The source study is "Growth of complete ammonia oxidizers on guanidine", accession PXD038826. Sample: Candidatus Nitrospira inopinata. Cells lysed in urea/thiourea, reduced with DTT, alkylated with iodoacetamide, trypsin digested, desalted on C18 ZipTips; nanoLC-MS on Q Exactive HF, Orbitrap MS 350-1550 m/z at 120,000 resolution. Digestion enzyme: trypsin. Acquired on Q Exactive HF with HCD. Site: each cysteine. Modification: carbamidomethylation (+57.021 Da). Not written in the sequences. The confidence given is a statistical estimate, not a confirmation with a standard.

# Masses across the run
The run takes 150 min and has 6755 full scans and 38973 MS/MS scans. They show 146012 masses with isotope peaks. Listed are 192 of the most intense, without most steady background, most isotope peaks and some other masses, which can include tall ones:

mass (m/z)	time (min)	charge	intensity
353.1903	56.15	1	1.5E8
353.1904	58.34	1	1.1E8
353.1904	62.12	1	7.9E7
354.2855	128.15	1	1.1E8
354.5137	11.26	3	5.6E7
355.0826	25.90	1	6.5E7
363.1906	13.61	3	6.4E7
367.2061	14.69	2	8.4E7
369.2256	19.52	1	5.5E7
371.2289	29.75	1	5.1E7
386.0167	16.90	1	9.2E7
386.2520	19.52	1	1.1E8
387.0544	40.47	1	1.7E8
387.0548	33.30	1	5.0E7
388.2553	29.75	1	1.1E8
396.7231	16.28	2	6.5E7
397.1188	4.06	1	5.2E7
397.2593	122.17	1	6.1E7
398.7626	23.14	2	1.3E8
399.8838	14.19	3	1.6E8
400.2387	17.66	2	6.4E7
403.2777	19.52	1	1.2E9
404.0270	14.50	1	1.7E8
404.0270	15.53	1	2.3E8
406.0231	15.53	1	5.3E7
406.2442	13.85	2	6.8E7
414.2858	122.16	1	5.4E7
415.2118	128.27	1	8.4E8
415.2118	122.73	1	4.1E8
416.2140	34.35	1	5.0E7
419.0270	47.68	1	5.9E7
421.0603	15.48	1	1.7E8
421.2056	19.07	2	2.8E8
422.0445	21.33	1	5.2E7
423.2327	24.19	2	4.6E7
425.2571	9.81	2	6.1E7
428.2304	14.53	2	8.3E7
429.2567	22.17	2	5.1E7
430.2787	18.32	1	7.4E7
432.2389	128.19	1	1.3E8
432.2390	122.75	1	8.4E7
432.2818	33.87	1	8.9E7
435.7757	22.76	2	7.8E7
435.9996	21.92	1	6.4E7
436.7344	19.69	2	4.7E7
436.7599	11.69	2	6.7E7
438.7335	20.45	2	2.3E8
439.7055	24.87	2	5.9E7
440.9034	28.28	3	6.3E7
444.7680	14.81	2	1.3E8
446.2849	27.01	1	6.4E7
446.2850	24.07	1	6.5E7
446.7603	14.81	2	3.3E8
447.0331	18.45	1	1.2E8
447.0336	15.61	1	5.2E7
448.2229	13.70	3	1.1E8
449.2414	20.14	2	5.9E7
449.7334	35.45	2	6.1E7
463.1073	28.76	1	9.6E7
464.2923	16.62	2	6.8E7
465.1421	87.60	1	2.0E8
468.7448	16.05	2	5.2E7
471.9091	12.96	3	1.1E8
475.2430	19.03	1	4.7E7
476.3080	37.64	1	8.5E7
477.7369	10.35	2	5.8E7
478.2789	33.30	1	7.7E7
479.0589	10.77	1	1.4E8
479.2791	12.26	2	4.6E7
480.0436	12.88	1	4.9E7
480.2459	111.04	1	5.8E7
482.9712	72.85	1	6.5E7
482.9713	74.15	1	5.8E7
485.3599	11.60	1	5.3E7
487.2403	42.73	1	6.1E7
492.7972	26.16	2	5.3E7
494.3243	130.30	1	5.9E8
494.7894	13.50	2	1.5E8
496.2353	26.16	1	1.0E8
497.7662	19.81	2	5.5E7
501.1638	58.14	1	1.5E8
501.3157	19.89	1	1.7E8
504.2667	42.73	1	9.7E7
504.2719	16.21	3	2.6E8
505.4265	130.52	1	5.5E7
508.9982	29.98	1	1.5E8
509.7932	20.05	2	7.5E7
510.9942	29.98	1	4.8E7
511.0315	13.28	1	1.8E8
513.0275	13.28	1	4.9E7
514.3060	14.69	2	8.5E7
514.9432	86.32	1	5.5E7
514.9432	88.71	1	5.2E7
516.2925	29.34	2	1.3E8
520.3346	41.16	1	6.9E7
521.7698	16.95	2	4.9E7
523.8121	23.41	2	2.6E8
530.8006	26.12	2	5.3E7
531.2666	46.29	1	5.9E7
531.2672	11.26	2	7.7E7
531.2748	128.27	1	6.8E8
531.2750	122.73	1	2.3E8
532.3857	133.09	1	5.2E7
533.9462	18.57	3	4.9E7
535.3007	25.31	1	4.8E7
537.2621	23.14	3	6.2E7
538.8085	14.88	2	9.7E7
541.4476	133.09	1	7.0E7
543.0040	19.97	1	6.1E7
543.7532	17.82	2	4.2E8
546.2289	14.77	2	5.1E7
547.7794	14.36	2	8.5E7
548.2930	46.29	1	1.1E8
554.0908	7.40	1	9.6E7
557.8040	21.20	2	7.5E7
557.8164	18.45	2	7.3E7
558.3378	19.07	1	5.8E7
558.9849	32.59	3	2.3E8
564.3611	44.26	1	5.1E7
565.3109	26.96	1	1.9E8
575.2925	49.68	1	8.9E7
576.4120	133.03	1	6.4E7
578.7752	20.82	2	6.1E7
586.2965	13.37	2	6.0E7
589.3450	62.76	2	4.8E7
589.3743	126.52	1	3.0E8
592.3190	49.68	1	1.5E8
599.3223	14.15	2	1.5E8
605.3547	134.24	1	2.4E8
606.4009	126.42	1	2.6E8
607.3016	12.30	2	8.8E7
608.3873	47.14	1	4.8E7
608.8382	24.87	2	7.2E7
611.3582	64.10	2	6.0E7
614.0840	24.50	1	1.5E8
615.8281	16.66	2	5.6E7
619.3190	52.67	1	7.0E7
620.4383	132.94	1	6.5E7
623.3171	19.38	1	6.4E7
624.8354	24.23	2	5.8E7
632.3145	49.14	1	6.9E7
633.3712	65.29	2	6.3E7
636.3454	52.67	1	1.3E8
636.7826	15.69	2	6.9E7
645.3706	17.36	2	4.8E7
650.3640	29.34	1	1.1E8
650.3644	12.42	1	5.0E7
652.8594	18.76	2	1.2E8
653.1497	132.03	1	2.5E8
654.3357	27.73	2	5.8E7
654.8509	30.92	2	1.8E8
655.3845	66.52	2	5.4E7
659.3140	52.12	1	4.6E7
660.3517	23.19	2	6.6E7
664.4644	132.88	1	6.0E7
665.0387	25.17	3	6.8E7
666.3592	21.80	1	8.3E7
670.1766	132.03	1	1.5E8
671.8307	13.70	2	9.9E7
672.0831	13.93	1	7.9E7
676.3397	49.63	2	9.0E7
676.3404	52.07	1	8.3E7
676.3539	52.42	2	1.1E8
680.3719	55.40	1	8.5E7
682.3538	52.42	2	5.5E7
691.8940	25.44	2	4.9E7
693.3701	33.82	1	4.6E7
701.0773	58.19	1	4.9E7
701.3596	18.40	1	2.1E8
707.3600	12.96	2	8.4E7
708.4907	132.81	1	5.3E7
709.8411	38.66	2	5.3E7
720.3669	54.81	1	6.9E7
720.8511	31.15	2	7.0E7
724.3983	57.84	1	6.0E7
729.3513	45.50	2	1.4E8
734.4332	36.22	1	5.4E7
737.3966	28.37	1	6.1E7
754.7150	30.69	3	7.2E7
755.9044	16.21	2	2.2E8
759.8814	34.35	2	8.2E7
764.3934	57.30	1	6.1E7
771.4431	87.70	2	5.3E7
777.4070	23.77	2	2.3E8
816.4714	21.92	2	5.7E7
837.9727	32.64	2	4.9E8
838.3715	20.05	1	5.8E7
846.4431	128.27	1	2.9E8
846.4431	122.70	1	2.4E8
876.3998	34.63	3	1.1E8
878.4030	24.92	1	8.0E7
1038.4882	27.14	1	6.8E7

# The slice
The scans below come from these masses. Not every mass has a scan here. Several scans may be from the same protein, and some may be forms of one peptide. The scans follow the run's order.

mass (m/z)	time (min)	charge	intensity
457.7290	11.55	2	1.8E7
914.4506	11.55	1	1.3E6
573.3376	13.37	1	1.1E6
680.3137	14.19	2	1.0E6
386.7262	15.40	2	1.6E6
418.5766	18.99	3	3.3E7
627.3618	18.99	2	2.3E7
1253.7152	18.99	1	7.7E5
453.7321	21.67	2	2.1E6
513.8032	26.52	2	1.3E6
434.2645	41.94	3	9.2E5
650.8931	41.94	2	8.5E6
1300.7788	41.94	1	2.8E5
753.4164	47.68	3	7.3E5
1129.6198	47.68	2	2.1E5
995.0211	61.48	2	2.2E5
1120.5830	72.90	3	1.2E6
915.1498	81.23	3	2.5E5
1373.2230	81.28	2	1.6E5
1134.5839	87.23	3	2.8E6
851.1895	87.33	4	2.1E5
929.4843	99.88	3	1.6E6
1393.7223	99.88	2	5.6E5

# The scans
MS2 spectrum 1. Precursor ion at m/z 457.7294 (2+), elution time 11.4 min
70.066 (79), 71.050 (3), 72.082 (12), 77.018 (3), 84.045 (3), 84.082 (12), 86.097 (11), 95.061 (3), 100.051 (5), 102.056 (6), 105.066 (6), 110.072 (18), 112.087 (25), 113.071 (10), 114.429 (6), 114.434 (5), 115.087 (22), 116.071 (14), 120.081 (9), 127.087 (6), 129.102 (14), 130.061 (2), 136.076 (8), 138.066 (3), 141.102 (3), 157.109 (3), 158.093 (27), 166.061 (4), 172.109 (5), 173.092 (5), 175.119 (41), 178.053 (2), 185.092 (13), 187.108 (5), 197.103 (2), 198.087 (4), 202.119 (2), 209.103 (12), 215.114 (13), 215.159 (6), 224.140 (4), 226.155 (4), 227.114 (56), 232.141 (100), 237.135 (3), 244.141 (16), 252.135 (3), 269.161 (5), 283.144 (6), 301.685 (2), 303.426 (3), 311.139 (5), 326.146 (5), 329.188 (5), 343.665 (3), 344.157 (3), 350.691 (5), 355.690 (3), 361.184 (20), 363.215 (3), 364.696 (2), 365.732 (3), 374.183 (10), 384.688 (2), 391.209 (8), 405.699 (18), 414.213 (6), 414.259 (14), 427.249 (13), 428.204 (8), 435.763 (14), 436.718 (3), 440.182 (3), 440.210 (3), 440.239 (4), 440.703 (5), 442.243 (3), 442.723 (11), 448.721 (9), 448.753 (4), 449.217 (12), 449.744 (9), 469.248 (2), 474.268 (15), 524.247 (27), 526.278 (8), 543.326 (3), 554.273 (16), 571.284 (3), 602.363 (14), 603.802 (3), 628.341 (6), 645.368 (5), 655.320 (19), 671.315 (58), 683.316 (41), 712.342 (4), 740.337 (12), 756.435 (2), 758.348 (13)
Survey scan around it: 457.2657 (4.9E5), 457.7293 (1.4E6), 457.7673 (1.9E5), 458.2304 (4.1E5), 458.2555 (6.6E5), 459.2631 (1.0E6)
Annotation:
84.045  Imm-E-18
102.056  Imm-E
112.087  Imm-R-17
120.081  Imm-F
136.076  Imm-Y
157.109  y1-18
158.093  y1-17
175.119  y1
215.114  y2-17
227.114  b2-17
232.141  y2
244.141  b2
283.144  FY-28 internal
311.139  FY internal
344.157  y3-17
361.184  y3
363.215  a3
374.183  b3-17
391.209  b3
405.699  y6-17^2+
414.213  y6^2+
440.182  FYE internal
448.721  precursor-18^2+
449.217  precursor-17^2+
524.247  y4
526.278  a4
554.273  b4
655.320  a5
671.315  y5
683.316  b5
712.342  a6
740.337  b6
Rank 1: SRFYEGR
Estimated confidence: 0.99
Protein: Toluene efflux pump periplasmic linker protein TtgA (ttgA, A0A0S4KRY5, Candidatus Nitrospira)

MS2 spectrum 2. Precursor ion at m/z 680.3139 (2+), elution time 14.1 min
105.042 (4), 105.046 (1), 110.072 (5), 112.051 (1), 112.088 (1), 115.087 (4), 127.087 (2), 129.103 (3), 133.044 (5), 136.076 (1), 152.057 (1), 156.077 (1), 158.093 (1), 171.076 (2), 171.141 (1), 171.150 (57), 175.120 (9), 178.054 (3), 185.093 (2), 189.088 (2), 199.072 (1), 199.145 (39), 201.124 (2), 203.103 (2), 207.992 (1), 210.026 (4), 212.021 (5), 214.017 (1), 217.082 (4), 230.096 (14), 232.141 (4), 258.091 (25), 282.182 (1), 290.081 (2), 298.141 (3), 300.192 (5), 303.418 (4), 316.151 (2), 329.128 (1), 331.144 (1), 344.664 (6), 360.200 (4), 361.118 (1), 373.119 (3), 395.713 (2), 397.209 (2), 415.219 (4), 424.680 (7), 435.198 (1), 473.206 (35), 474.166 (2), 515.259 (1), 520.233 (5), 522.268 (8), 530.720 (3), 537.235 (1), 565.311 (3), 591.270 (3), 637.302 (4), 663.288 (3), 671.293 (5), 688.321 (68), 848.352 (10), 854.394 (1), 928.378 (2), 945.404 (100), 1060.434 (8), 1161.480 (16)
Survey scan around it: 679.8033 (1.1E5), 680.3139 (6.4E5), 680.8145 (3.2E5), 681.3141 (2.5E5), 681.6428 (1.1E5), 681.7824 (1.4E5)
Annotation:
112.088  Imm-R-17
133.044  Imm-C(cam)
158.093  y1-17
171.150  a2
175.120  y1
189.088  TD-28 internal
199.072  TD-18 internal
199.145  b2
201.124  VT internal
217.082  TD internal
230.096  PC-28 internal
232.141  y2
258.091  PC internal
282.182  b3-18
298.141  VTD-18 internal
300.192  b3
316.151  VTD internal
329.128  CPA internal
344.664  y6^2+
360.200  y3
373.119  DPC internal
397.209  b4-18
415.219  b4
424.680  y7^2+
473.206  y8^2+
474.166  TDPC internal
520.233  y4
530.720  y9^2+
591.270  y5
688.321  y6
848.352  y7
928.378  y8-17
945.404  y8
1060.434  y9
1161.480  y10
Rank 1: VVTDPCPACQGR
Estimated confidence: 0.99
Protein: Chaperone protein DnaJ (dnaJ, A0A0S4KT29, Candidatus Nitrospira)

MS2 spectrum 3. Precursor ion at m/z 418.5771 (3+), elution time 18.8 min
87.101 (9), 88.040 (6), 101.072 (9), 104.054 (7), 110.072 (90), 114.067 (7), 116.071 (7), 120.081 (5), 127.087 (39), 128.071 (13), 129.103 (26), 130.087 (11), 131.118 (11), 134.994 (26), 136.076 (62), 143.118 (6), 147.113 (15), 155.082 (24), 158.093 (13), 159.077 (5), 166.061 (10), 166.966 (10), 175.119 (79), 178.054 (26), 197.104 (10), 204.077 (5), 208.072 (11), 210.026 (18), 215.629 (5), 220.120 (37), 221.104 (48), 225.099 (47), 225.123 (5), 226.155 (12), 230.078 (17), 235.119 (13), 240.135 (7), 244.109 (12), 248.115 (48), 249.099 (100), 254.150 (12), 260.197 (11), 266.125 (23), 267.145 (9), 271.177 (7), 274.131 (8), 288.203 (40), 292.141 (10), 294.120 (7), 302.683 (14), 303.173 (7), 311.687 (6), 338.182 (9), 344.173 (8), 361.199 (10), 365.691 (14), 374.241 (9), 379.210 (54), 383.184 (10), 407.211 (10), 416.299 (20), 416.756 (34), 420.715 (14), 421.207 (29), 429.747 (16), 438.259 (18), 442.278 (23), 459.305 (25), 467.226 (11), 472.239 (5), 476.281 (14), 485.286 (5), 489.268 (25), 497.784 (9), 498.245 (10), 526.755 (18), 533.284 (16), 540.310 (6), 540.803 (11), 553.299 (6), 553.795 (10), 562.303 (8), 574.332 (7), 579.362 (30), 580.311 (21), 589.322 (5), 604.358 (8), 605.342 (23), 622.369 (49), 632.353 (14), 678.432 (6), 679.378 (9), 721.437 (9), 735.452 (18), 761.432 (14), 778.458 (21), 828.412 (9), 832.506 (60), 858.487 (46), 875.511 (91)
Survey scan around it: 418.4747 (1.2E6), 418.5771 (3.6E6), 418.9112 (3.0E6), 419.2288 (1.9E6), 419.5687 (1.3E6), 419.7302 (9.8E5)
Annotation:
101.072  Imm-Q
110.072  Imm-H
136.076  Imm-Y
158.093  y1-17
175.119  y1
225.123  b2-17
254.150  PGV internal
267.145  b5^2+
271.177  y2-17
288.203  y2
292.141  HPG internal
303.173  y4-17^2+
311.687  y4^2+
361.199  b3-18
379.210  b3
429.747  y7-17^2+
438.259  y7^2+
442.278  y3-17
459.305  y3
533.284  b5
562.303  y9-17^2+
604.358  y4-18
605.342  y4-17
622.369  y4
632.353  b6
721.437  y5
761.432  y6-17
778.458  y6
858.487  y7-17
875.511  y7
Rank 1: IQHPGVYK(carb)LR
Estimated confidence: 0.90
Protein: Toluene efflux pump periplasmic linker protein TtgA (ttgA, A0A0S4KRY5, Candidatus Nitrospira)

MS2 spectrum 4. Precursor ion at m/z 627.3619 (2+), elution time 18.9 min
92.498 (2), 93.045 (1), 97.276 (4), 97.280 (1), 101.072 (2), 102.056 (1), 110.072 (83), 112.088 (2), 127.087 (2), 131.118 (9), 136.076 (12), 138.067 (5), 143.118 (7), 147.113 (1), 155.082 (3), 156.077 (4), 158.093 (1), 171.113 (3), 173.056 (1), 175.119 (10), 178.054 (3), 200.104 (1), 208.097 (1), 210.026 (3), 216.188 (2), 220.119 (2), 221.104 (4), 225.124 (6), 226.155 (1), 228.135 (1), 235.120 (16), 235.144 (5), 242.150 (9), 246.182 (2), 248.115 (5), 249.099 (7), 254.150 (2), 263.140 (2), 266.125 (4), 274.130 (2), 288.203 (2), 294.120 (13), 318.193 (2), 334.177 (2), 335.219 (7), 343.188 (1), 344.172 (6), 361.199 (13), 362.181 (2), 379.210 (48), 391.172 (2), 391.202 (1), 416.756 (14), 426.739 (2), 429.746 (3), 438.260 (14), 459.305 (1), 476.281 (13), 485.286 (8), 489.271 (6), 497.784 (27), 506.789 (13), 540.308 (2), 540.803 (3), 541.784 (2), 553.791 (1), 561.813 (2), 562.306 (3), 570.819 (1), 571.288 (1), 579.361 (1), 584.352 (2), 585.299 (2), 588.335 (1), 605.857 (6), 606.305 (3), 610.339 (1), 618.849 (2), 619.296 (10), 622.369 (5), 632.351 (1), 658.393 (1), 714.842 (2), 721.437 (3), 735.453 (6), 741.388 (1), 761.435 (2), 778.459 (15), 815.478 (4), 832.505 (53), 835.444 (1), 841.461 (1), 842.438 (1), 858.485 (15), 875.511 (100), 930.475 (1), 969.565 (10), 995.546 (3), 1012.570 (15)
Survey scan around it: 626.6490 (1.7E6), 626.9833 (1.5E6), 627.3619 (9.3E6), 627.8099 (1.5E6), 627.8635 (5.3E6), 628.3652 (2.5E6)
The same neutral mass as scan 3, at another charge and at about the same time. Recurring here: scan 3's y1, y2, y3, y4, y5, y6, y7 and y7^2+.
Annotation:
101.072  Imm-Q
110.072  Imm-H
112.088  Imm-R-17
127.087  PG-28 internal
136.076  Imm-Y
155.082  PG internal
158.093  y1-17
175.119  y1
225.124  b2-17
235.120  HP internal
235.144  VY-28 internal
242.150  b2
254.150  PGV internal
263.140  VY internal
266.125  QH internal
288.203  y2
361.199  b3-18
362.181  b3-17
379.210  b3
429.746  y7-17^2+
438.260  y7^2+
459.305  y3
506.789  y8^2+
540.308  b9^2+
562.306  y9-17^2+
570.819  y9^2+
618.849  precursor-17^2+
622.369  y4
632.351  b6
721.437  y5
761.435  y6-17
778.459  y6
858.485  y7-17
875.511  y7
995.546  y8-17
1012.570  y8
Rank 1: IQHPGVYK(carb)LR
Estimated confidence: 0.90
Protein: Toluene efflux pump periplasmic linker protein TtgA (ttgA, A0A0S4KRY5, Candidatus Nitrospira)

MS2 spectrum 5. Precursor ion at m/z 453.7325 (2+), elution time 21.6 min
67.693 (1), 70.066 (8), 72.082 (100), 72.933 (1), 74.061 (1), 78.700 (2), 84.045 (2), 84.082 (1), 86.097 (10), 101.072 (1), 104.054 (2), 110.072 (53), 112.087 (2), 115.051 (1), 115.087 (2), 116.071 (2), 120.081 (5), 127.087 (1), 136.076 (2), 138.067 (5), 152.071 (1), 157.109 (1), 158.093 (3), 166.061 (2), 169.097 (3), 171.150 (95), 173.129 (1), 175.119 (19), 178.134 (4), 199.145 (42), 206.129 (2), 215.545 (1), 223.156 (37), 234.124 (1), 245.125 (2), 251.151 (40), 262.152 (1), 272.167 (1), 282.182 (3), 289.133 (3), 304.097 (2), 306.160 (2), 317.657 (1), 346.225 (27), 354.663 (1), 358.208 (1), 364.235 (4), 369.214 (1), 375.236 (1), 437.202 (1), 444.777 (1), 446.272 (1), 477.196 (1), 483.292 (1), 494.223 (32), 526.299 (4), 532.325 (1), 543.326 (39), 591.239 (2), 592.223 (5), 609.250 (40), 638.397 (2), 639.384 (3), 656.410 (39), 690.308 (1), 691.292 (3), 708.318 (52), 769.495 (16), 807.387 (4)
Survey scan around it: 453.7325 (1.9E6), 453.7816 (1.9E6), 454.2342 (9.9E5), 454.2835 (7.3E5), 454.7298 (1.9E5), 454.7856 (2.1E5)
Annotation:
72.082  Imm-V
104.054  Imm-M
112.087  Imm-R-17
157.109  y1-18
158.093  y1-17
171.150  a2
175.119  y1
199.145  b2
289.133  y2-17
304.097  N(deam)GM internal
306.160  y2
354.663  y6^2+
437.202  y3
477.196  y4-17
494.223  y4
592.223  y5-17
609.250  y5
691.292  y6-17
708.318  y6
807.387  y7
Rank 1: VVVN(deam)GMMR
Estimated confidence: 0.99
Protein: Toluene efflux pump periplasmic linker protein TtgA (ttgA, A0A0S4KRY5, Candidatus Nitrospira)

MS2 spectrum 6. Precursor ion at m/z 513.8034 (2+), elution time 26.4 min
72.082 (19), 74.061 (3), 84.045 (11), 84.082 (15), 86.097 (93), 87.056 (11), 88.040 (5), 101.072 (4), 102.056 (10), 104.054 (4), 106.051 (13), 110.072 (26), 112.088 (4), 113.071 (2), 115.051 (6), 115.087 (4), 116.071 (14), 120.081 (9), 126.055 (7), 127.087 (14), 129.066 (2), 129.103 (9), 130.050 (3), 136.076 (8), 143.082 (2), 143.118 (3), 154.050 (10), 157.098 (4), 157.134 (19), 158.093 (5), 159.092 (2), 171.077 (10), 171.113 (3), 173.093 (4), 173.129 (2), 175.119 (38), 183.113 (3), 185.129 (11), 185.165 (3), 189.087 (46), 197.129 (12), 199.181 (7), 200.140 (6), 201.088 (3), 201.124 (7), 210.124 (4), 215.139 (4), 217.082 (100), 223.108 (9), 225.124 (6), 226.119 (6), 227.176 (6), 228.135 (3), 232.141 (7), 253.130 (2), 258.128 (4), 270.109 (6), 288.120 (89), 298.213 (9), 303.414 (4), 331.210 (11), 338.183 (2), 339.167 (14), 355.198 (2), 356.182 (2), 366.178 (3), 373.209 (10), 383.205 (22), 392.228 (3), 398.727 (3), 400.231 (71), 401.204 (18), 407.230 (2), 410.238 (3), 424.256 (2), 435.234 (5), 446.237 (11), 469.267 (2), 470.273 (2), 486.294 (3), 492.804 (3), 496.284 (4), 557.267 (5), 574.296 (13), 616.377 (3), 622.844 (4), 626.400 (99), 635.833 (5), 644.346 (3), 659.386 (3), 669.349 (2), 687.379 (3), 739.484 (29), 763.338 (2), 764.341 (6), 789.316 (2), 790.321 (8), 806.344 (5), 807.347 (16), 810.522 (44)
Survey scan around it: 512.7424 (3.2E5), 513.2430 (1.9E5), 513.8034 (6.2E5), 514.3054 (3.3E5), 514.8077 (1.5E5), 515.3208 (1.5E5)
Annotation:
84.045  Imm-E-18
86.097  Imm-L/I
101.072  Imm-Q
102.056  Imm-E
112.088  Imm-R-17
157.134  AI-28 internal
158.093  y1-17
173.093  EA-28 internal
175.119  y1
185.129  AI internal
189.087  a2
199.181  IL-28 internal
201.088  EA internal
217.082  b2
226.119  PQ internal
227.176  IL internal
270.109  b3-18
288.120  b3
298.213  AIL internal
373.209  a4
383.205  y3-17
400.231  y3
401.204  b4
626.400  y5
739.484  y6
810.522  y7
Rank 1: SEAILIPQR
Estimated confidence: 0.98
Protein: Toluene efflux pump periplasmic linker protein TtgA (ttgA, A0A0S4KRY5, Candidatus Nitrospira)

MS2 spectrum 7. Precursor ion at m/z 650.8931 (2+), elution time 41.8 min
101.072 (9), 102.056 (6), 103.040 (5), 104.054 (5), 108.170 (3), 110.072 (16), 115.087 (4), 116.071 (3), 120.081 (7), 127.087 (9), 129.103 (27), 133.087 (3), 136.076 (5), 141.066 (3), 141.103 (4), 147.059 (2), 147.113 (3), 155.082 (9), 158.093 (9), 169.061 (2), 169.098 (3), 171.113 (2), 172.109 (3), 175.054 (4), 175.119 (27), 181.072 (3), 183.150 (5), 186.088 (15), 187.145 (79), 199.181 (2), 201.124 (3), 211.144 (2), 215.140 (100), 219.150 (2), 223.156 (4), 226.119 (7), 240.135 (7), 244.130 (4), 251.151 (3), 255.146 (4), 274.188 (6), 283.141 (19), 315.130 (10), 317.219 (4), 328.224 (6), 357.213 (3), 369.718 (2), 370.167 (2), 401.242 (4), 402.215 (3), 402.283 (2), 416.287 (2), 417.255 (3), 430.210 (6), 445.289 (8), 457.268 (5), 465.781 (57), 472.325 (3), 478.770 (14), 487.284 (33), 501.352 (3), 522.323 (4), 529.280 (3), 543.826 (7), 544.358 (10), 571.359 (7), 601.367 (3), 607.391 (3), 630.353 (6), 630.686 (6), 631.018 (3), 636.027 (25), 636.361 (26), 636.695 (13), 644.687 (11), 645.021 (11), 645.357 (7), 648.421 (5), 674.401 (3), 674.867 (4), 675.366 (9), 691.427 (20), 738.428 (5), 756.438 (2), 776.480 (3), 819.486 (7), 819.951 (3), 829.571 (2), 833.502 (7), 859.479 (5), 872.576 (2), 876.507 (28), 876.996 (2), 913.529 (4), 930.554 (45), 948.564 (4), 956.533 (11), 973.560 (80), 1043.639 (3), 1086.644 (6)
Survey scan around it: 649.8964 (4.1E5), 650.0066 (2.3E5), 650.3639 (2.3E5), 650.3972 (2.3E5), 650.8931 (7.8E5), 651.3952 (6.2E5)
Annotation:
101.072  Imm-Q
120.081  Imm-F
127.087  PG-28 internal
155.082  PG internal
158.093  y1-17
175.119  y1
183.150  LP-28 internal
186.088  GQ internal
187.145  a2
211.144  LP internal
215.140  b2
274.188  y2
283.141  PGQ internal
328.224  b3
430.210  PGQF internal
445.289  y3
478.770  y8-17^2+
487.284  y8^2+
529.280  PGQFV internal
543.826  y9^2+
544.358  y4
674.401  y5-17
691.427  y5
819.486  y6
859.479  y7-17
876.507  y7
956.533  y8-17
973.560  y8
1086.644  y9
Rank 1: TLLPGQFVK(carb)VR
Estimated confidence: 0.90
Protein: Toluene efflux pump periplasmic linker protein TtgA (ttgA, A0A0S4KRY5, Candidatus Nitrospira)

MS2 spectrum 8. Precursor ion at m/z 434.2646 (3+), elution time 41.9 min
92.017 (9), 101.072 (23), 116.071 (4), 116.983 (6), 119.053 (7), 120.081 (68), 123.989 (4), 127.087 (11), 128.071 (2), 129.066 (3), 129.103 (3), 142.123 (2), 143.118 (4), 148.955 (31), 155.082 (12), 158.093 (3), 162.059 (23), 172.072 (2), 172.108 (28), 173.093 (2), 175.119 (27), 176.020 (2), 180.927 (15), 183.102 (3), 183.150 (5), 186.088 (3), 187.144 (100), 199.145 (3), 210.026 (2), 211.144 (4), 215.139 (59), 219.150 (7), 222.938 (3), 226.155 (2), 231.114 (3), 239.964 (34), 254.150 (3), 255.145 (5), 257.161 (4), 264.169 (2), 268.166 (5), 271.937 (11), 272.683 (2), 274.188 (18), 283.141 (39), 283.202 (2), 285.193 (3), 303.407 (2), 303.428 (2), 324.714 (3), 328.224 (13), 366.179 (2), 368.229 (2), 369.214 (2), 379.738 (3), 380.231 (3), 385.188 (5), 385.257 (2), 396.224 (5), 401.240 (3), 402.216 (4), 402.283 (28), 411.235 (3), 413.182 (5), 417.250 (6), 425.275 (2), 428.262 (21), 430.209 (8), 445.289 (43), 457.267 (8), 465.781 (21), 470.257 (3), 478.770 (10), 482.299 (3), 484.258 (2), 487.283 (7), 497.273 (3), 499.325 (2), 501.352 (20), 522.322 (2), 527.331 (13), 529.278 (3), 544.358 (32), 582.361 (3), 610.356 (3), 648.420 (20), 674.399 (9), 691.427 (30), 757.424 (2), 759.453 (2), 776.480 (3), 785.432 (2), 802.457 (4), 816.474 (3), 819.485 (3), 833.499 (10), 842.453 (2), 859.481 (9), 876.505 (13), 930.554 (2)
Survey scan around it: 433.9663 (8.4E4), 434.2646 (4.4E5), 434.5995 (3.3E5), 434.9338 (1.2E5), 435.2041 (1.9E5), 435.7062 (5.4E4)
The same neutral mass as scan 7, in a different charge state and at about the same time. Shared peaks include that scan's y1, y2, y3, y4, y5, y6, y7 and y8^2+.
Annotation:
101.072  Imm-Q
120.081  Imm-F
127.087  PG-28 internal
155.082  PG internal
158.093  y1-17
175.119  y1
183.150  LP-28 internal
186.088  GQ internal
187.144  a2
211.144  LP internal
215.139  b2
257.161  y2-17
264.169  y4-17^2+
268.166  LPG internal
272.683  y4^2+
274.188  y2
283.141  PGQ internal
328.224  b3
396.224  LPGQ internal
425.275  b4
428.262  precursor-18^3+
430.209  PGQF internal
445.289  y3
478.770  y8-17^2+
482.299  b5
487.283  y8^2+
527.331  y4-17
529.278  PGQFV internal
544.358  y4
582.361  a6
610.356  b6
674.399  y5-17
691.427  y5
757.424  b7
802.457  y6-17
819.485  y6
859.481  y7-17
876.505  y7
Rank 1: TLLPGQFVK(carb)VR
Estimated confidence: 0.90
Protein: Toluene efflux pump periplasmic linker protein TtgA (ttgA, A0A0S4KRY5, Candidatus Nitrospira)

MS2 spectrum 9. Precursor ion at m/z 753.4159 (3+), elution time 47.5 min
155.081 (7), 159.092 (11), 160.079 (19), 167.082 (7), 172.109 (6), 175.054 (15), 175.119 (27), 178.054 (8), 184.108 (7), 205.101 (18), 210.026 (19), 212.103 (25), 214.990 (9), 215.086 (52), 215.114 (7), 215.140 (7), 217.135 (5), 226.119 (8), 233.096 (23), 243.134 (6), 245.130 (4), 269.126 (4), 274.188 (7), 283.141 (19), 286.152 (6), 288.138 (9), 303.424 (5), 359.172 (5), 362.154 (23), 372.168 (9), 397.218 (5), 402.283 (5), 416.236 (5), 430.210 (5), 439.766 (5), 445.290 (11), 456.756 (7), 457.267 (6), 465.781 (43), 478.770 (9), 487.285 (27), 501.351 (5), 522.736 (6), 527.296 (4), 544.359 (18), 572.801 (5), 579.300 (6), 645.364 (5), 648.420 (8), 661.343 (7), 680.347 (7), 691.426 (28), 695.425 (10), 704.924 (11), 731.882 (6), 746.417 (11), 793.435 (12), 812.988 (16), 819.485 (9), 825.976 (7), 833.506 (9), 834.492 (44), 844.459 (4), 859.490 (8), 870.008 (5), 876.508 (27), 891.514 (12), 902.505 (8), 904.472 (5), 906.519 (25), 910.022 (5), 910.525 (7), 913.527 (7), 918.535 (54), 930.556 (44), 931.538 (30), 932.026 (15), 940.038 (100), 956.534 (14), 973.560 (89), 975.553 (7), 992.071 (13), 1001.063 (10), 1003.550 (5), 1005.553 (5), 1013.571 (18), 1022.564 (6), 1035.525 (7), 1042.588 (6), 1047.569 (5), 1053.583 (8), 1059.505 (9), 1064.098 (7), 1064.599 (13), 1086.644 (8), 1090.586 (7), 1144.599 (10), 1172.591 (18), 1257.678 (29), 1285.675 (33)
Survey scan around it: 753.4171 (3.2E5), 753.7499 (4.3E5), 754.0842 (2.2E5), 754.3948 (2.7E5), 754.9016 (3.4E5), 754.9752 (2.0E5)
Against scan 8, this peptide measures about 957.45 Da heavier. The peaks in common include scan 8's y1, y2, y3, y4, y5, y6, y7 and y8^2+. Moved by the same mass: that scan's b2 to 1172.591 (b10 here), b3 to 1285.675 (b11 here).
Annotation:
155.081  PG internal
175.119  y1
184.108  PN-28 internal
205.101  a2
212.103  PN internal
215.086  b2-18
215.140  TL internal
217.135  FP-28 internal
233.096  b2
245.130  FP internal
274.188  y2
283.141  PGQ internal
359.172  FPN internal
362.154  b3-18
430.210  PGQF internal
445.290  y3
478.770  y8-17^2+
487.285  y8^2+
544.359  y4
579.300  PNPNR internal
680.347  PNPNRT internal
691.426  y5
695.425  PNRTLL internal
819.485  y6
825.976  y14-17^2+
834.492  y14^2+
876.508  y7
891.514  y15^2+
940.038  y16^2+
956.534  y8-17
973.560  y8
1013.571  y17^2+
1059.505  b9
1064.098  y18^2+
1064.599  y18^2+ iso1
1086.644  y9
1144.599  a10
1172.591  b10
1257.678  a11
1285.675  b11
Rank 1: MTFPNPNRTLLPGQFVK(carb)VR
Estimated confidence: 0.90
Protein: Toluene efflux pump periplasmic linker protein TtgA (ttgA, A0A0S4KRY5, Candidatus Nitrospira)

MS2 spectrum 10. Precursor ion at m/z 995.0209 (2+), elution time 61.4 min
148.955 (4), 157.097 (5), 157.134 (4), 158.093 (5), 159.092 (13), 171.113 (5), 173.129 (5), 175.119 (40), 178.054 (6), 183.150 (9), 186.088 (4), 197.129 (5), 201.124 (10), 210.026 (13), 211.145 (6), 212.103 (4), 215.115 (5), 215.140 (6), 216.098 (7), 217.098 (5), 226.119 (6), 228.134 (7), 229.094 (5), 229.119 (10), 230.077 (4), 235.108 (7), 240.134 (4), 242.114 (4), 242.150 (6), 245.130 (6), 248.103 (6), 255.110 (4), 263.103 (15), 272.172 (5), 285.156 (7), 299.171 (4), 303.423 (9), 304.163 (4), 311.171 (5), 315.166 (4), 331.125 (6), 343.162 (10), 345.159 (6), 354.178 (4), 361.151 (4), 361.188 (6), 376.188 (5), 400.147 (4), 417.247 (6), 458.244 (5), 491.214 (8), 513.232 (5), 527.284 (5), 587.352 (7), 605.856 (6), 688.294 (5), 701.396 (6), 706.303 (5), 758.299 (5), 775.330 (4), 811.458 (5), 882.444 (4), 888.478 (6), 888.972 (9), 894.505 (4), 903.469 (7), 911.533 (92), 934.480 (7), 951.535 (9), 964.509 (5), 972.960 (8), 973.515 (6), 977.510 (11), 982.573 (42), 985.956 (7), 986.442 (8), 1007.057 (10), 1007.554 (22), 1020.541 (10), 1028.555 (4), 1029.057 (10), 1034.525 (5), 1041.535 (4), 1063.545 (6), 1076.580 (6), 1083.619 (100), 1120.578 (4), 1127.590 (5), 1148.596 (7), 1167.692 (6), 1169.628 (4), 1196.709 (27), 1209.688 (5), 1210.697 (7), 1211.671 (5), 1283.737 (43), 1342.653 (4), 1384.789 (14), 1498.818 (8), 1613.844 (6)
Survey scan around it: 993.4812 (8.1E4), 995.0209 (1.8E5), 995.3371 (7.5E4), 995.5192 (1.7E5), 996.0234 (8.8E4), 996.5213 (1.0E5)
Annotation:
158.093  y1-17
171.113  GL internal
173.129  SI-28 internal
175.119  y1
183.150  PI-28 internal
197.129  IT-18 internal
201.124  SI internal
211.145  PI internal
215.140  IT internal
216.098  NT internal
228.134  IN internal
229.119  DL internal
230.077  DN internal
235.108  a2
263.103  b2
285.156  ING internal
304.163  y2
331.125  DNT internal
343.162  LDN internal
376.188  b3
417.247  y3
491.214  b4
587.352  y5
688.294  b6-18
701.396  y6
706.303  b6
775.330  b7-18
894.505  y8-17
911.533  y8
982.573  y9
1083.619  y10
1196.709  y11
1283.737  y12
1384.789  y13
1498.818  y14
1613.844  y15
Rank 1: FDLDNTSITAPINGLIER
Estimated confidence: 0.99
Protein: Toluene efflux pump periplasmic linker protein TtgA (ttgA, A0A0S4KRY5, Candidatus Nitrospira)

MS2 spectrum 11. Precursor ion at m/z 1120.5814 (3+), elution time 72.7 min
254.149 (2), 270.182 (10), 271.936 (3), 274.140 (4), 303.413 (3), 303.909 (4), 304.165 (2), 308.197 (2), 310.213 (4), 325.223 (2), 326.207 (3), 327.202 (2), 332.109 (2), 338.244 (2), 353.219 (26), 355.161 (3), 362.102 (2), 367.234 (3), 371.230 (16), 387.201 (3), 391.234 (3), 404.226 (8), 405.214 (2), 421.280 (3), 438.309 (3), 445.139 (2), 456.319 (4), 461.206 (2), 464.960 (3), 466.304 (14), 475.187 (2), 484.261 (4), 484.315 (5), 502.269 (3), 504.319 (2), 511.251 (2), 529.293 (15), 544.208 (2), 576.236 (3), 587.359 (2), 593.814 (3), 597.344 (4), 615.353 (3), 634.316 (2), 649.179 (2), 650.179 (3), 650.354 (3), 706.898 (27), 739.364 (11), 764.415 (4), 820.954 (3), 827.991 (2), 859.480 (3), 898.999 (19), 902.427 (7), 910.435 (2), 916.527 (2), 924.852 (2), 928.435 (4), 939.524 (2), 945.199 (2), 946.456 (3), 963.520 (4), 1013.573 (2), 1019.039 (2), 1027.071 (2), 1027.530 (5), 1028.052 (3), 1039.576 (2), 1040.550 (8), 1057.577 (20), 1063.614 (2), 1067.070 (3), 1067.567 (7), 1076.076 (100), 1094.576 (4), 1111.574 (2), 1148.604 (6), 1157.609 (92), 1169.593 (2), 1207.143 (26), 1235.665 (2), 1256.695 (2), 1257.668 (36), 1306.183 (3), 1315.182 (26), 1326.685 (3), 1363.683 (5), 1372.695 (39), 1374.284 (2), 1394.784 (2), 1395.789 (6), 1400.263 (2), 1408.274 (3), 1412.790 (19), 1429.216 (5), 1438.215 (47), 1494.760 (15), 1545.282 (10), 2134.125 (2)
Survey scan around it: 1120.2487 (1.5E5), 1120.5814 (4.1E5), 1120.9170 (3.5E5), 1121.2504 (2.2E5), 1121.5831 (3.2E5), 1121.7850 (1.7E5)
Annotation:
270.182  b3
332.109  DDT internal
353.219  b4-18
355.161  PQE internal
362.102  MDD internal
371.230  b4
387.201  y4-17
404.226  y4
456.319  a5
461.206  TLMD internal
466.304  b5-18
475.187  LMDD internal
484.315  b5
511.251  PQEGV internal
529.293  y10^2+
587.359  a6
593.814  y11^2+
597.344  b6-18
615.353  b6
634.316  y6
650.354  y12^2+
706.898  y13^2+
764.415  y14^2+
820.954  y15^2+
898.999  y17^2+
946.456  b9
963.520  y18^2+
1019.039  y19-17^2+
1039.576  y10-18
1040.550  y10-17
1057.577  y10
1067.070  y20-18^2+
1067.567  y20-17^2+
1076.076  y20^2+
1148.604  y21-18^2+
1157.609  y21^2+
1169.593  y11-17
1207.143  y22^2+
1257.668  y23^2+
1306.183  y24-18^2+
1315.182  y24^2+
1363.683  y25-18^2+
1372.695  y25^2+
1394.784  y13-18
1395.789  y13-18 iso1
1412.790  y13
1429.216  y26-18^2+
1438.215  y26^2+
1494.760  y27^2+
1545.282  y28^2+
2134.125  y20-17
Rank 1: GVLTLMDDTVYPQEGVLDLLEPGLRTETGAR as its M+1 isotope
Estimated confidence: 0.99
Protein: Toluene efflux pump periplasmic linker protein TtgA (ttgA, A0A0S4KRY5, Candidatus Nitrospira)

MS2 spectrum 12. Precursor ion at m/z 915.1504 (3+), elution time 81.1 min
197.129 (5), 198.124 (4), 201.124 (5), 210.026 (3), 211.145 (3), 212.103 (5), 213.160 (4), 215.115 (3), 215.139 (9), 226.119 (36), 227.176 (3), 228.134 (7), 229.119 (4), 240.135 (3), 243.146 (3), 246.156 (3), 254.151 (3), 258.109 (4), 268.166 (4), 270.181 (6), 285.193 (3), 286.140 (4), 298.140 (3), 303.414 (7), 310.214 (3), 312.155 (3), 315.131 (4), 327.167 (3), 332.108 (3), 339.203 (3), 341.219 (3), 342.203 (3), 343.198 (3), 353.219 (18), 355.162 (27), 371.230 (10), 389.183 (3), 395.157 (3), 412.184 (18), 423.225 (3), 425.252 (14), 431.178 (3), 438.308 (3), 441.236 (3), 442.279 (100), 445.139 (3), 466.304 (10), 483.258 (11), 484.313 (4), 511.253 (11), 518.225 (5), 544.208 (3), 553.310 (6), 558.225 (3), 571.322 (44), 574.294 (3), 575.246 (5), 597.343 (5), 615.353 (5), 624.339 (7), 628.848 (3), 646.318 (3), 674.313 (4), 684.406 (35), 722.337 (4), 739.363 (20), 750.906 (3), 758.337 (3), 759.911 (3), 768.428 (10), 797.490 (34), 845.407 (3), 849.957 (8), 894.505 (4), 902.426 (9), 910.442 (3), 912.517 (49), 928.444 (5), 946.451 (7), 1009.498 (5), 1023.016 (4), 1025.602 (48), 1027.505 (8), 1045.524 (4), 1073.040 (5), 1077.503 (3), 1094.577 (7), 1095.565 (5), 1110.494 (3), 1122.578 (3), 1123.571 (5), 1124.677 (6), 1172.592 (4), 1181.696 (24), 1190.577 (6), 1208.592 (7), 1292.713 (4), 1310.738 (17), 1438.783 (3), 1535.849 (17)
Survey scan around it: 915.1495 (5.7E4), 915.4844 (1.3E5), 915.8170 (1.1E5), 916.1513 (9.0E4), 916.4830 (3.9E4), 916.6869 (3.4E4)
Annotation:
197.129  LT-18 internal
198.124  PQ-28 internal
201.124  TV internal
213.160  VL internal
215.139  LT internal
226.119  PQ internal
227.176  LL internal
229.119  LD internal
258.109  QE internal
268.166  PGL internal
270.181  b3
286.140  EGV internal
315.131  QEG internal
332.108  DDT internal
342.203  LDL internal
353.219  b4-18
355.162  PQE internal
371.230  b4
389.183  YPQ internal
412.184  PQEG internal
425.252  y4-17
431.178  DDTV internal
442.279  y4
466.304  b5-18
484.313  b5
511.253  PQEGV internal
518.225  YPQE internal
553.310  y5-18
571.322  y5
597.343  b6-18
615.353  b6
624.339  PQEGVL internal
684.406  y6
759.911  y14-17^2+
768.428  y14^2+
797.490  y7
845.407  b8
849.957  y15^2+
894.505  y8-18
912.517  y8
928.444  b9-18
946.451  b9
1025.602  y9
1027.505  b10-18
1045.524  b10
1124.677  y10
1181.696  y11
1190.577  b11-18
1208.592  b11
1292.713  y12-18
1310.738  y12
1438.783  y13
1535.849  y14
Rank 1: GVLTLMDDTVYPQEGVLDLLEPGLR
Estimated confidence: 0.99
Protein: Toluene efflux pump periplasmic linker protein TtgA (ttgA, A0A0S4KRY5, Candidatus Nitrospira)

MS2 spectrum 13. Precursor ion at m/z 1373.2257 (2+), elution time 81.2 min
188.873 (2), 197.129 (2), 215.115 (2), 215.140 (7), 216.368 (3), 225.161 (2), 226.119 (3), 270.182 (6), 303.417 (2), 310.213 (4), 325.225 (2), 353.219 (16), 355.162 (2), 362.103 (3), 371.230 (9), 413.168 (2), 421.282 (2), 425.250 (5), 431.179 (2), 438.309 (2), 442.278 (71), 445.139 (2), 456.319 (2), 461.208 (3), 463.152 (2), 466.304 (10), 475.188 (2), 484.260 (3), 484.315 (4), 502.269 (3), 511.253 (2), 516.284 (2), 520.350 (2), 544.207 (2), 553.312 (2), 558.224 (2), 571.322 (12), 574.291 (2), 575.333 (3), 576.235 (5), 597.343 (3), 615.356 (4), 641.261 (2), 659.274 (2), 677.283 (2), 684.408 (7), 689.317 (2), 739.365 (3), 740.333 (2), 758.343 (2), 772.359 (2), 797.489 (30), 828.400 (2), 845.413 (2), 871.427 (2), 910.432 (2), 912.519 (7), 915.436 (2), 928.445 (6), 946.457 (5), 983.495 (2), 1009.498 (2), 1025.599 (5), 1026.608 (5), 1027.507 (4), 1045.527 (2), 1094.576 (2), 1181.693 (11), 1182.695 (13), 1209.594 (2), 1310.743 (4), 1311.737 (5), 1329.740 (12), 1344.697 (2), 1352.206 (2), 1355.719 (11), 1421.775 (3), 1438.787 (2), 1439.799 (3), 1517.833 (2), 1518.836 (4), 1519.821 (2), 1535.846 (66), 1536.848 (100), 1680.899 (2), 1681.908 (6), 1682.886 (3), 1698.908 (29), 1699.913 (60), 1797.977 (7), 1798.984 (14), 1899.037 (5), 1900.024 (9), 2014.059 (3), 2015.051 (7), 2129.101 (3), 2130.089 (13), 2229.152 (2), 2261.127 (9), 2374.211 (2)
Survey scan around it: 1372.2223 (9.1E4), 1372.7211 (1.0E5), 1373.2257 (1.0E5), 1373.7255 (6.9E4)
Annotation:
197.129  LT-18 internal
215.140  LT internal
226.119  PQ internal
270.182  b3
353.219  b4-18
355.162  PQE internal
362.103  MDD internal
371.230  b4
425.250  y4-17
431.179  DDTV internal
442.278  y4
456.319  a5
461.208  TLMD internal
463.152  MDDT internal
466.304  b5-18
475.188  LMDD internal
484.315  b5
511.253  PQEGV internal
553.312  y5-18
571.322  y5
597.343  b6-18
615.356  b6
684.408  y6
797.489  y7
845.413  b8
912.519  y8
928.445  b9-18
946.457  b9
1025.599  y9
1026.608  y9 iso1
1027.507  b10-18
1045.527  b10
1181.693  y11
1182.695  y11 iso1
1310.743  y12
1311.737  y12 iso1
1421.775  y13-17
1438.787  y13
1439.799  y13 iso1
1517.833  y14-18
1518.836  y14-17
1535.846  y14
1536.848  y14 iso1
1680.899  y15-18
1681.908  y15-18 iso1
1698.908  y15
1699.913  y15 iso1
1797.977  y16
1798.984  y16 iso1
1899.037  y17
1900.024  y17 iso1
2014.059  y18
2015.051  y18 iso1
2129.101  y19
2130.089  y19 iso1
Rank 1: GVLTLMDDTVYPQEGVLDLLEPGLR as its M+2 isotope
Estimated confidence: 0.99
Protein: Toluene efflux pump periplasmic linker protein TtgA (ttgA, A0A0S4KRY5, Candidatus Nitrospira)

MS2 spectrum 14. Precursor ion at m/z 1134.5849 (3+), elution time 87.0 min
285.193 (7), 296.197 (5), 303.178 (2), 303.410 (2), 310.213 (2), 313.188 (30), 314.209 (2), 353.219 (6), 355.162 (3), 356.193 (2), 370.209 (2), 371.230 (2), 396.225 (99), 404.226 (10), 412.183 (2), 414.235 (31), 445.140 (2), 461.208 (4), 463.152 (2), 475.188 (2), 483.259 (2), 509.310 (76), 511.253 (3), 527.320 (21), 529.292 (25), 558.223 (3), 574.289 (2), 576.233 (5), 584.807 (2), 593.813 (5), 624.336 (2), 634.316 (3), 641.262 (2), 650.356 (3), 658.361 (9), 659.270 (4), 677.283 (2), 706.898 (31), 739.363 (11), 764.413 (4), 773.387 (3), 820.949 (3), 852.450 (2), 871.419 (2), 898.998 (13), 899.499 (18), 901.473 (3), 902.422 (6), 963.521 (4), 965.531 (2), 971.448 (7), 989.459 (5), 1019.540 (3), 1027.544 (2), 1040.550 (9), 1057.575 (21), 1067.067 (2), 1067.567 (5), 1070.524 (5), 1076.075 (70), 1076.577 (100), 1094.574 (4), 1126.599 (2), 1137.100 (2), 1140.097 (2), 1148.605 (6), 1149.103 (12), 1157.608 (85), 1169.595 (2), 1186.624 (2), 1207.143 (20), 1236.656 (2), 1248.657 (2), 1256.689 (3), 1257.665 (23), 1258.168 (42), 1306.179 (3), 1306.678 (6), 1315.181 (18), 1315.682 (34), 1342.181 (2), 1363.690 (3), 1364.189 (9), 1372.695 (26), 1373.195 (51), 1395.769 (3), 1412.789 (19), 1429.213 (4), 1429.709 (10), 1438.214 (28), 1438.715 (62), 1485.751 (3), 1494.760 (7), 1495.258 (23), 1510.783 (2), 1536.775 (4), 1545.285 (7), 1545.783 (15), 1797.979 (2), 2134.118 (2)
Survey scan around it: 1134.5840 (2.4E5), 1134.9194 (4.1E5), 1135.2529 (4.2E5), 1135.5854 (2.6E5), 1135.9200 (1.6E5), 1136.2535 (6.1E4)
Annotation:
285.193  a3
296.197  VLT-18 internal
303.178  y3
313.188  b3
314.209  VLT internal
355.162  PQE internal
396.225  b4-18
404.226  y4
412.183  PQEG internal
414.235  b4
461.208  TLMD internal
463.152  MDDT internal
475.188  LMDD internal
509.310  b5-18
511.253  PQEGV internal
527.320  b5
529.292  y10^2+
584.807  y11-18^2+
593.813  y11^2+
624.336  PQEGVL internal
634.316  y6
650.356  y12^2+
658.361  b6
706.898  y13^2+
764.413  y14^2+
773.387  b7
820.949  y15^2+
898.998  y17^2+
899.499  y17^2+ iso1
963.521  y18^2+
971.448  b9-18
989.459  b9
1027.544  y19^2+
1040.550  y10-17
1057.575  y10
1067.067  y20-18^2+
1067.567  y20-17^2+
1070.524  b10-18
1076.075  y20^2+
1076.577  y20^2+ iso1
1148.605  y21-18^2+
1149.103  y21-17^2+
1157.608  y21^2+
1169.595  y11-17
1186.624  y11
1207.143  y22^2+
1248.657  y23-18^2+
1257.665  y23^2+
1258.168  y23^2+ iso1
1306.179  y24-18^2+
1306.678  y24-18^2+ iso1
1315.181  y24^2+
1315.682  y24^2+ iso1
1363.690  y25-18^2+
1364.189  y25-17^2+
1372.695  y25^2+
1373.195  y25^2+ iso1
1395.769  y13-17
1412.789  y13
1429.213  y26-18^2+
1429.709  y26-17^2+
1438.214  y26^2+
1438.715  y26^2+ iso1
1485.751  y27-18^2+
1494.760  y27^2+
1495.258  y27^2+ iso1
1510.783  y14-17
1536.775  y28-17^2+
1545.285  y28^2+
1545.783  y28^2+ iso1
2134.118  y20-17
Rank 1: (carb)-GVLTLMDDTVYPQEGVLDLLEPGLRTETGAR
Estimated confidence: 0.90
Protein: Toluene efflux pump periplasmic linker protein TtgA (ttgA, A0A0S4KRY5, Candidatus Nitrospira)

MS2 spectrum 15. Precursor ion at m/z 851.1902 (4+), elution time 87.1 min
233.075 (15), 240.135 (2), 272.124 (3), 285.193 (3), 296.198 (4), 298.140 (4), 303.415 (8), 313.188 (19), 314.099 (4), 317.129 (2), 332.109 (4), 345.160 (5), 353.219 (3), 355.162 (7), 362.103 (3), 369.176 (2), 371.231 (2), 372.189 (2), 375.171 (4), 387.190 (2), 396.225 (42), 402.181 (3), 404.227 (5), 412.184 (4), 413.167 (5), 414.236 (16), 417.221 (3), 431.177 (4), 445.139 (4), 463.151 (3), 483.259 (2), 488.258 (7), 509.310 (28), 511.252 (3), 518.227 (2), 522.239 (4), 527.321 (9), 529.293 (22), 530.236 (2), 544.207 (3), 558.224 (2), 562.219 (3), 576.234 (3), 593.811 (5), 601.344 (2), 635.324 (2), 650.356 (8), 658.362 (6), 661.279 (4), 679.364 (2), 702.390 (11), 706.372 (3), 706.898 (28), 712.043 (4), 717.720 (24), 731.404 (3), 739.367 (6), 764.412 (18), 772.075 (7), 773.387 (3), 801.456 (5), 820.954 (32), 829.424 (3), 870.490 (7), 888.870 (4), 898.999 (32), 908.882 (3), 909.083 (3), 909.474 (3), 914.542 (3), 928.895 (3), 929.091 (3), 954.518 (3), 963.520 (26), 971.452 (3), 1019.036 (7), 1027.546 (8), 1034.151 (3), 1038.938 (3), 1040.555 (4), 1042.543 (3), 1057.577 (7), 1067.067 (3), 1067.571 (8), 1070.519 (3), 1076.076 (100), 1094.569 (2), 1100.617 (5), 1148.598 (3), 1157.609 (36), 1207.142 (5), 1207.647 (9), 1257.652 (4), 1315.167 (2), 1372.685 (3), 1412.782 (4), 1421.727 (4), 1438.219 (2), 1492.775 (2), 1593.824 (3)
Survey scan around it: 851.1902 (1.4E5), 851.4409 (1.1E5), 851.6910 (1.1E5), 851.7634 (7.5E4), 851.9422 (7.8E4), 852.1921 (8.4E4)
The same neutral mass as scan 14, in a different charge state and at about the same time. The peaks in common include scan 14's y17^2+, y18^2+, y19^2+, y20^2+, y21^2+, y22^2+, y25^2+ and y26^2+.
Annotation:
285.193  a3
313.188  b3
314.099  DDT-18 internal
332.109  DDT internal
355.162  PQE internal
362.103  MDD internal
396.225  b4-18
404.227  y4
412.184  PQEG internal
414.236  b4
431.177  DDTV internal
463.151  MDDT internal
509.310  b5-18
511.252  PQEGV internal
518.227  YPQE internal
527.321  b5
529.293  y10^2+
593.811  y11^2+
650.356  y12^2+
658.362  b6
706.898  y13^2+
717.720  y20^3+
764.412  y14^2+
772.075  y21^3+
773.387  b7
820.954  y15^2+
870.490  y16^2+
898.999  y17^2+
954.518  y18-18^2+
963.520  y18^2+
971.452  b9-18
1019.036  y19-17^2+
1027.546  y19^2+
1040.555  y10-17
1057.577  y10
1067.067  y20-18^2+
1067.571  y20-17^2+
1070.519  b10-18
1076.076  y20^2+
1148.598  y21-18^2+
1157.609  y21^2+
1207.142  y22^2+
1207.647  y22^2+ iso1
1372.685  y25^2+
1412.782  y13
1438.219  y26^2+
Rank 1: (carb)-GVLTLMDDTVYPQEGVLDLLEPGLRTETGAR
Estimated confidence: 0.85
Protein: Toluene efflux pump periplasmic linker protein TtgA (ttgA, A0A0S4KRY5, Candidatus Nitrospira)

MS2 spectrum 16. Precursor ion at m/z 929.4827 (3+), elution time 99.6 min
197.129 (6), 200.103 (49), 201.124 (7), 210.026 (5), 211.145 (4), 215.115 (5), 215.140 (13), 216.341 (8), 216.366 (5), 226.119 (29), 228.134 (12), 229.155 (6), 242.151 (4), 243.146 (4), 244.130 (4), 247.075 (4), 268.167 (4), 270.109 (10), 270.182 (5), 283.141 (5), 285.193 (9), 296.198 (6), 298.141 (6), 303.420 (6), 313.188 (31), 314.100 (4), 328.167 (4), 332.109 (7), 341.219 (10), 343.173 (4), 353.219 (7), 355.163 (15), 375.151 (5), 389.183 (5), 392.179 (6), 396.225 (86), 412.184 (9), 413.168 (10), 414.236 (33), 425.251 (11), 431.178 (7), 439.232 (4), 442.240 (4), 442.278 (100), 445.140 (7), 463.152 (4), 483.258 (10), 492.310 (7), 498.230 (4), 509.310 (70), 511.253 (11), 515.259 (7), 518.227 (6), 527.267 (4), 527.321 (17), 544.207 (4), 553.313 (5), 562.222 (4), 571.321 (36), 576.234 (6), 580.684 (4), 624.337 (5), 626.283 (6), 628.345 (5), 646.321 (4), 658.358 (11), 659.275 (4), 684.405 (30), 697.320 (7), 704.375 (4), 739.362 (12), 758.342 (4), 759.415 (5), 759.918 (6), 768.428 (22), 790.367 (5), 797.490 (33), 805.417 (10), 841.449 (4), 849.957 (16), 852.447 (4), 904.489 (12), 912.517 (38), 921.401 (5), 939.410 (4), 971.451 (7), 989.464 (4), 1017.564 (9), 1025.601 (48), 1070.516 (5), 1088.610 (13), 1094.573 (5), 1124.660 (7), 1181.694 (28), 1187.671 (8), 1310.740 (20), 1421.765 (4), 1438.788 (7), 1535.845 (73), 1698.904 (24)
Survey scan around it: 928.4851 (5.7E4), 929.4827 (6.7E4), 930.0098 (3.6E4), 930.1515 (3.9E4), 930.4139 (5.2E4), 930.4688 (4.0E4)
Relative to scan 12, the neutral mass is about 43.00 Da heavier. The peaks in common include scan 12's y8, y9, y11, y12, y13, y14, y14^2+ and y15^2+. Moved by the same mass: that scan's b4 to 414.236, b5 to 527.321, b6 to 658.358, b9 to 989.464.
Annotation:
197.129  LT-18 internal
200.103  b2
201.124  TV internal
215.140  LT internal
226.119  PQ internal
247.075  MD internal
268.167  PGL internal
270.182  GVL internal
285.193  a3
313.188  b3
314.100  DDT-18 internal
332.109  DDT internal
355.163  PQE internal
389.183  YPQ internal
396.225  b4-18
412.184  PQEG internal
414.236  b4
425.251  y4-17
431.178  DDTV internal
442.278  y4
463.152  MDDT internal
509.310  b5-18
511.253  PQEGV internal
518.227  YPQE internal
527.321  b5
553.313  y5-18
571.321  y5
624.337  PQEGVL internal
658.358  b6
684.405  y6
759.415  y14-18^2+
759.918  y14-17^2+
768.428  y14^2+
797.490  y7
841.449  y15-17^2+
849.957  y15^2+
912.517  y8
971.451  b9-18
989.464  b9
1025.601  y9
1070.516  b10-18
1181.694  y11
1310.740  y12
1421.765  y13-17
1438.788  y13
1535.845  y14
1698.904  y15
Rank 1: (carb)-GVLTLMDDTVYPQEGVLDLLEPGLR
Estimated confidence: 0.90
Protein: Toluene efflux pump periplasmic linker protein TtgA (ttgA, A0A0S4KRY5, Candidatus Nitrospira)

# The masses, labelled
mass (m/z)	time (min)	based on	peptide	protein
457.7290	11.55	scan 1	SRFYEGR	ttgA
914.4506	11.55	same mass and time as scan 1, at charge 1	SRFYEGR	ttgA
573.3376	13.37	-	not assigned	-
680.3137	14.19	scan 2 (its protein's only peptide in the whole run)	VVTDPCPACQGR	dnaJ (rests on one peptide)
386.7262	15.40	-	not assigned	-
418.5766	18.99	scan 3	IQHPGVYK(carb)LR	ttgA
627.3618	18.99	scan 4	IQHPGVYK(carb)LR	ttgA
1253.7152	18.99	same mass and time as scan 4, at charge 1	IQHPGVYK(carb)LR	ttgA
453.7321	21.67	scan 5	VVVN(deam)GMMR	ttgA
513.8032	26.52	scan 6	SEAILIPQR	ttgA
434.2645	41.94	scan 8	TLLPGQFVK(carb)VR	ttgA
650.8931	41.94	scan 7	TLLPGQFVK(carb)VR	ttgA
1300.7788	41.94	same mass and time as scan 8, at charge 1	TLLPGQFVK(carb)VR	ttgA
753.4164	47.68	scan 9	MTFPNPNRTLLPGQFVK(carb)VR	ttgA
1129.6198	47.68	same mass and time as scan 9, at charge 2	MTFPNPNRTLLPGQFVK(carb)VR	ttgA
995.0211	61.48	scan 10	FDLDNTSITAPINGLIER	ttgA
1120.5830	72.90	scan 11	GVLTLMDDTVYPQEGVLDLLEPGLRTETGAR as its M+1 isotope	ttgA
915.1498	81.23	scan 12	GVLTLMDDTVYPQEGVLDLLEPGLR	ttgA
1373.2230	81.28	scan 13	GVLTLMDDTVYPQEGVLDLLEPGLR as its M+2 isotope	ttgA
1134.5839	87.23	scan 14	(carb)-GVLTLMDDTVYPQEGVLDLLEPGLRTETGAR	ttgA
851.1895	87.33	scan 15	(carb)-GVLTLMDDTVYPQEGVLDLLEPGLRTETGAR	ttgA
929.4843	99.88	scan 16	(carb)-GVLTLMDDTVYPQEGVLDLLEPGLR	ttgA
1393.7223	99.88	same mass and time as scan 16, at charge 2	(carb)-GVLTLMDDTVYPQEGVLDLLEPGLR	ttgA

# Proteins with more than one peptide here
- Scans 1, 3, 4, 5, 6, 7, 8, 9, 10, 11, 12, 13, 14, 15 and 16: 9 peptides of Toluene efflux pump periplasmic linker protein TtgA (ttgA, A0A0S4KRY5, Candidatus Nitrospira). These scans cover residues 167-191, 232-272, 276-294, 301-309 and 356-363 of its 401 residues.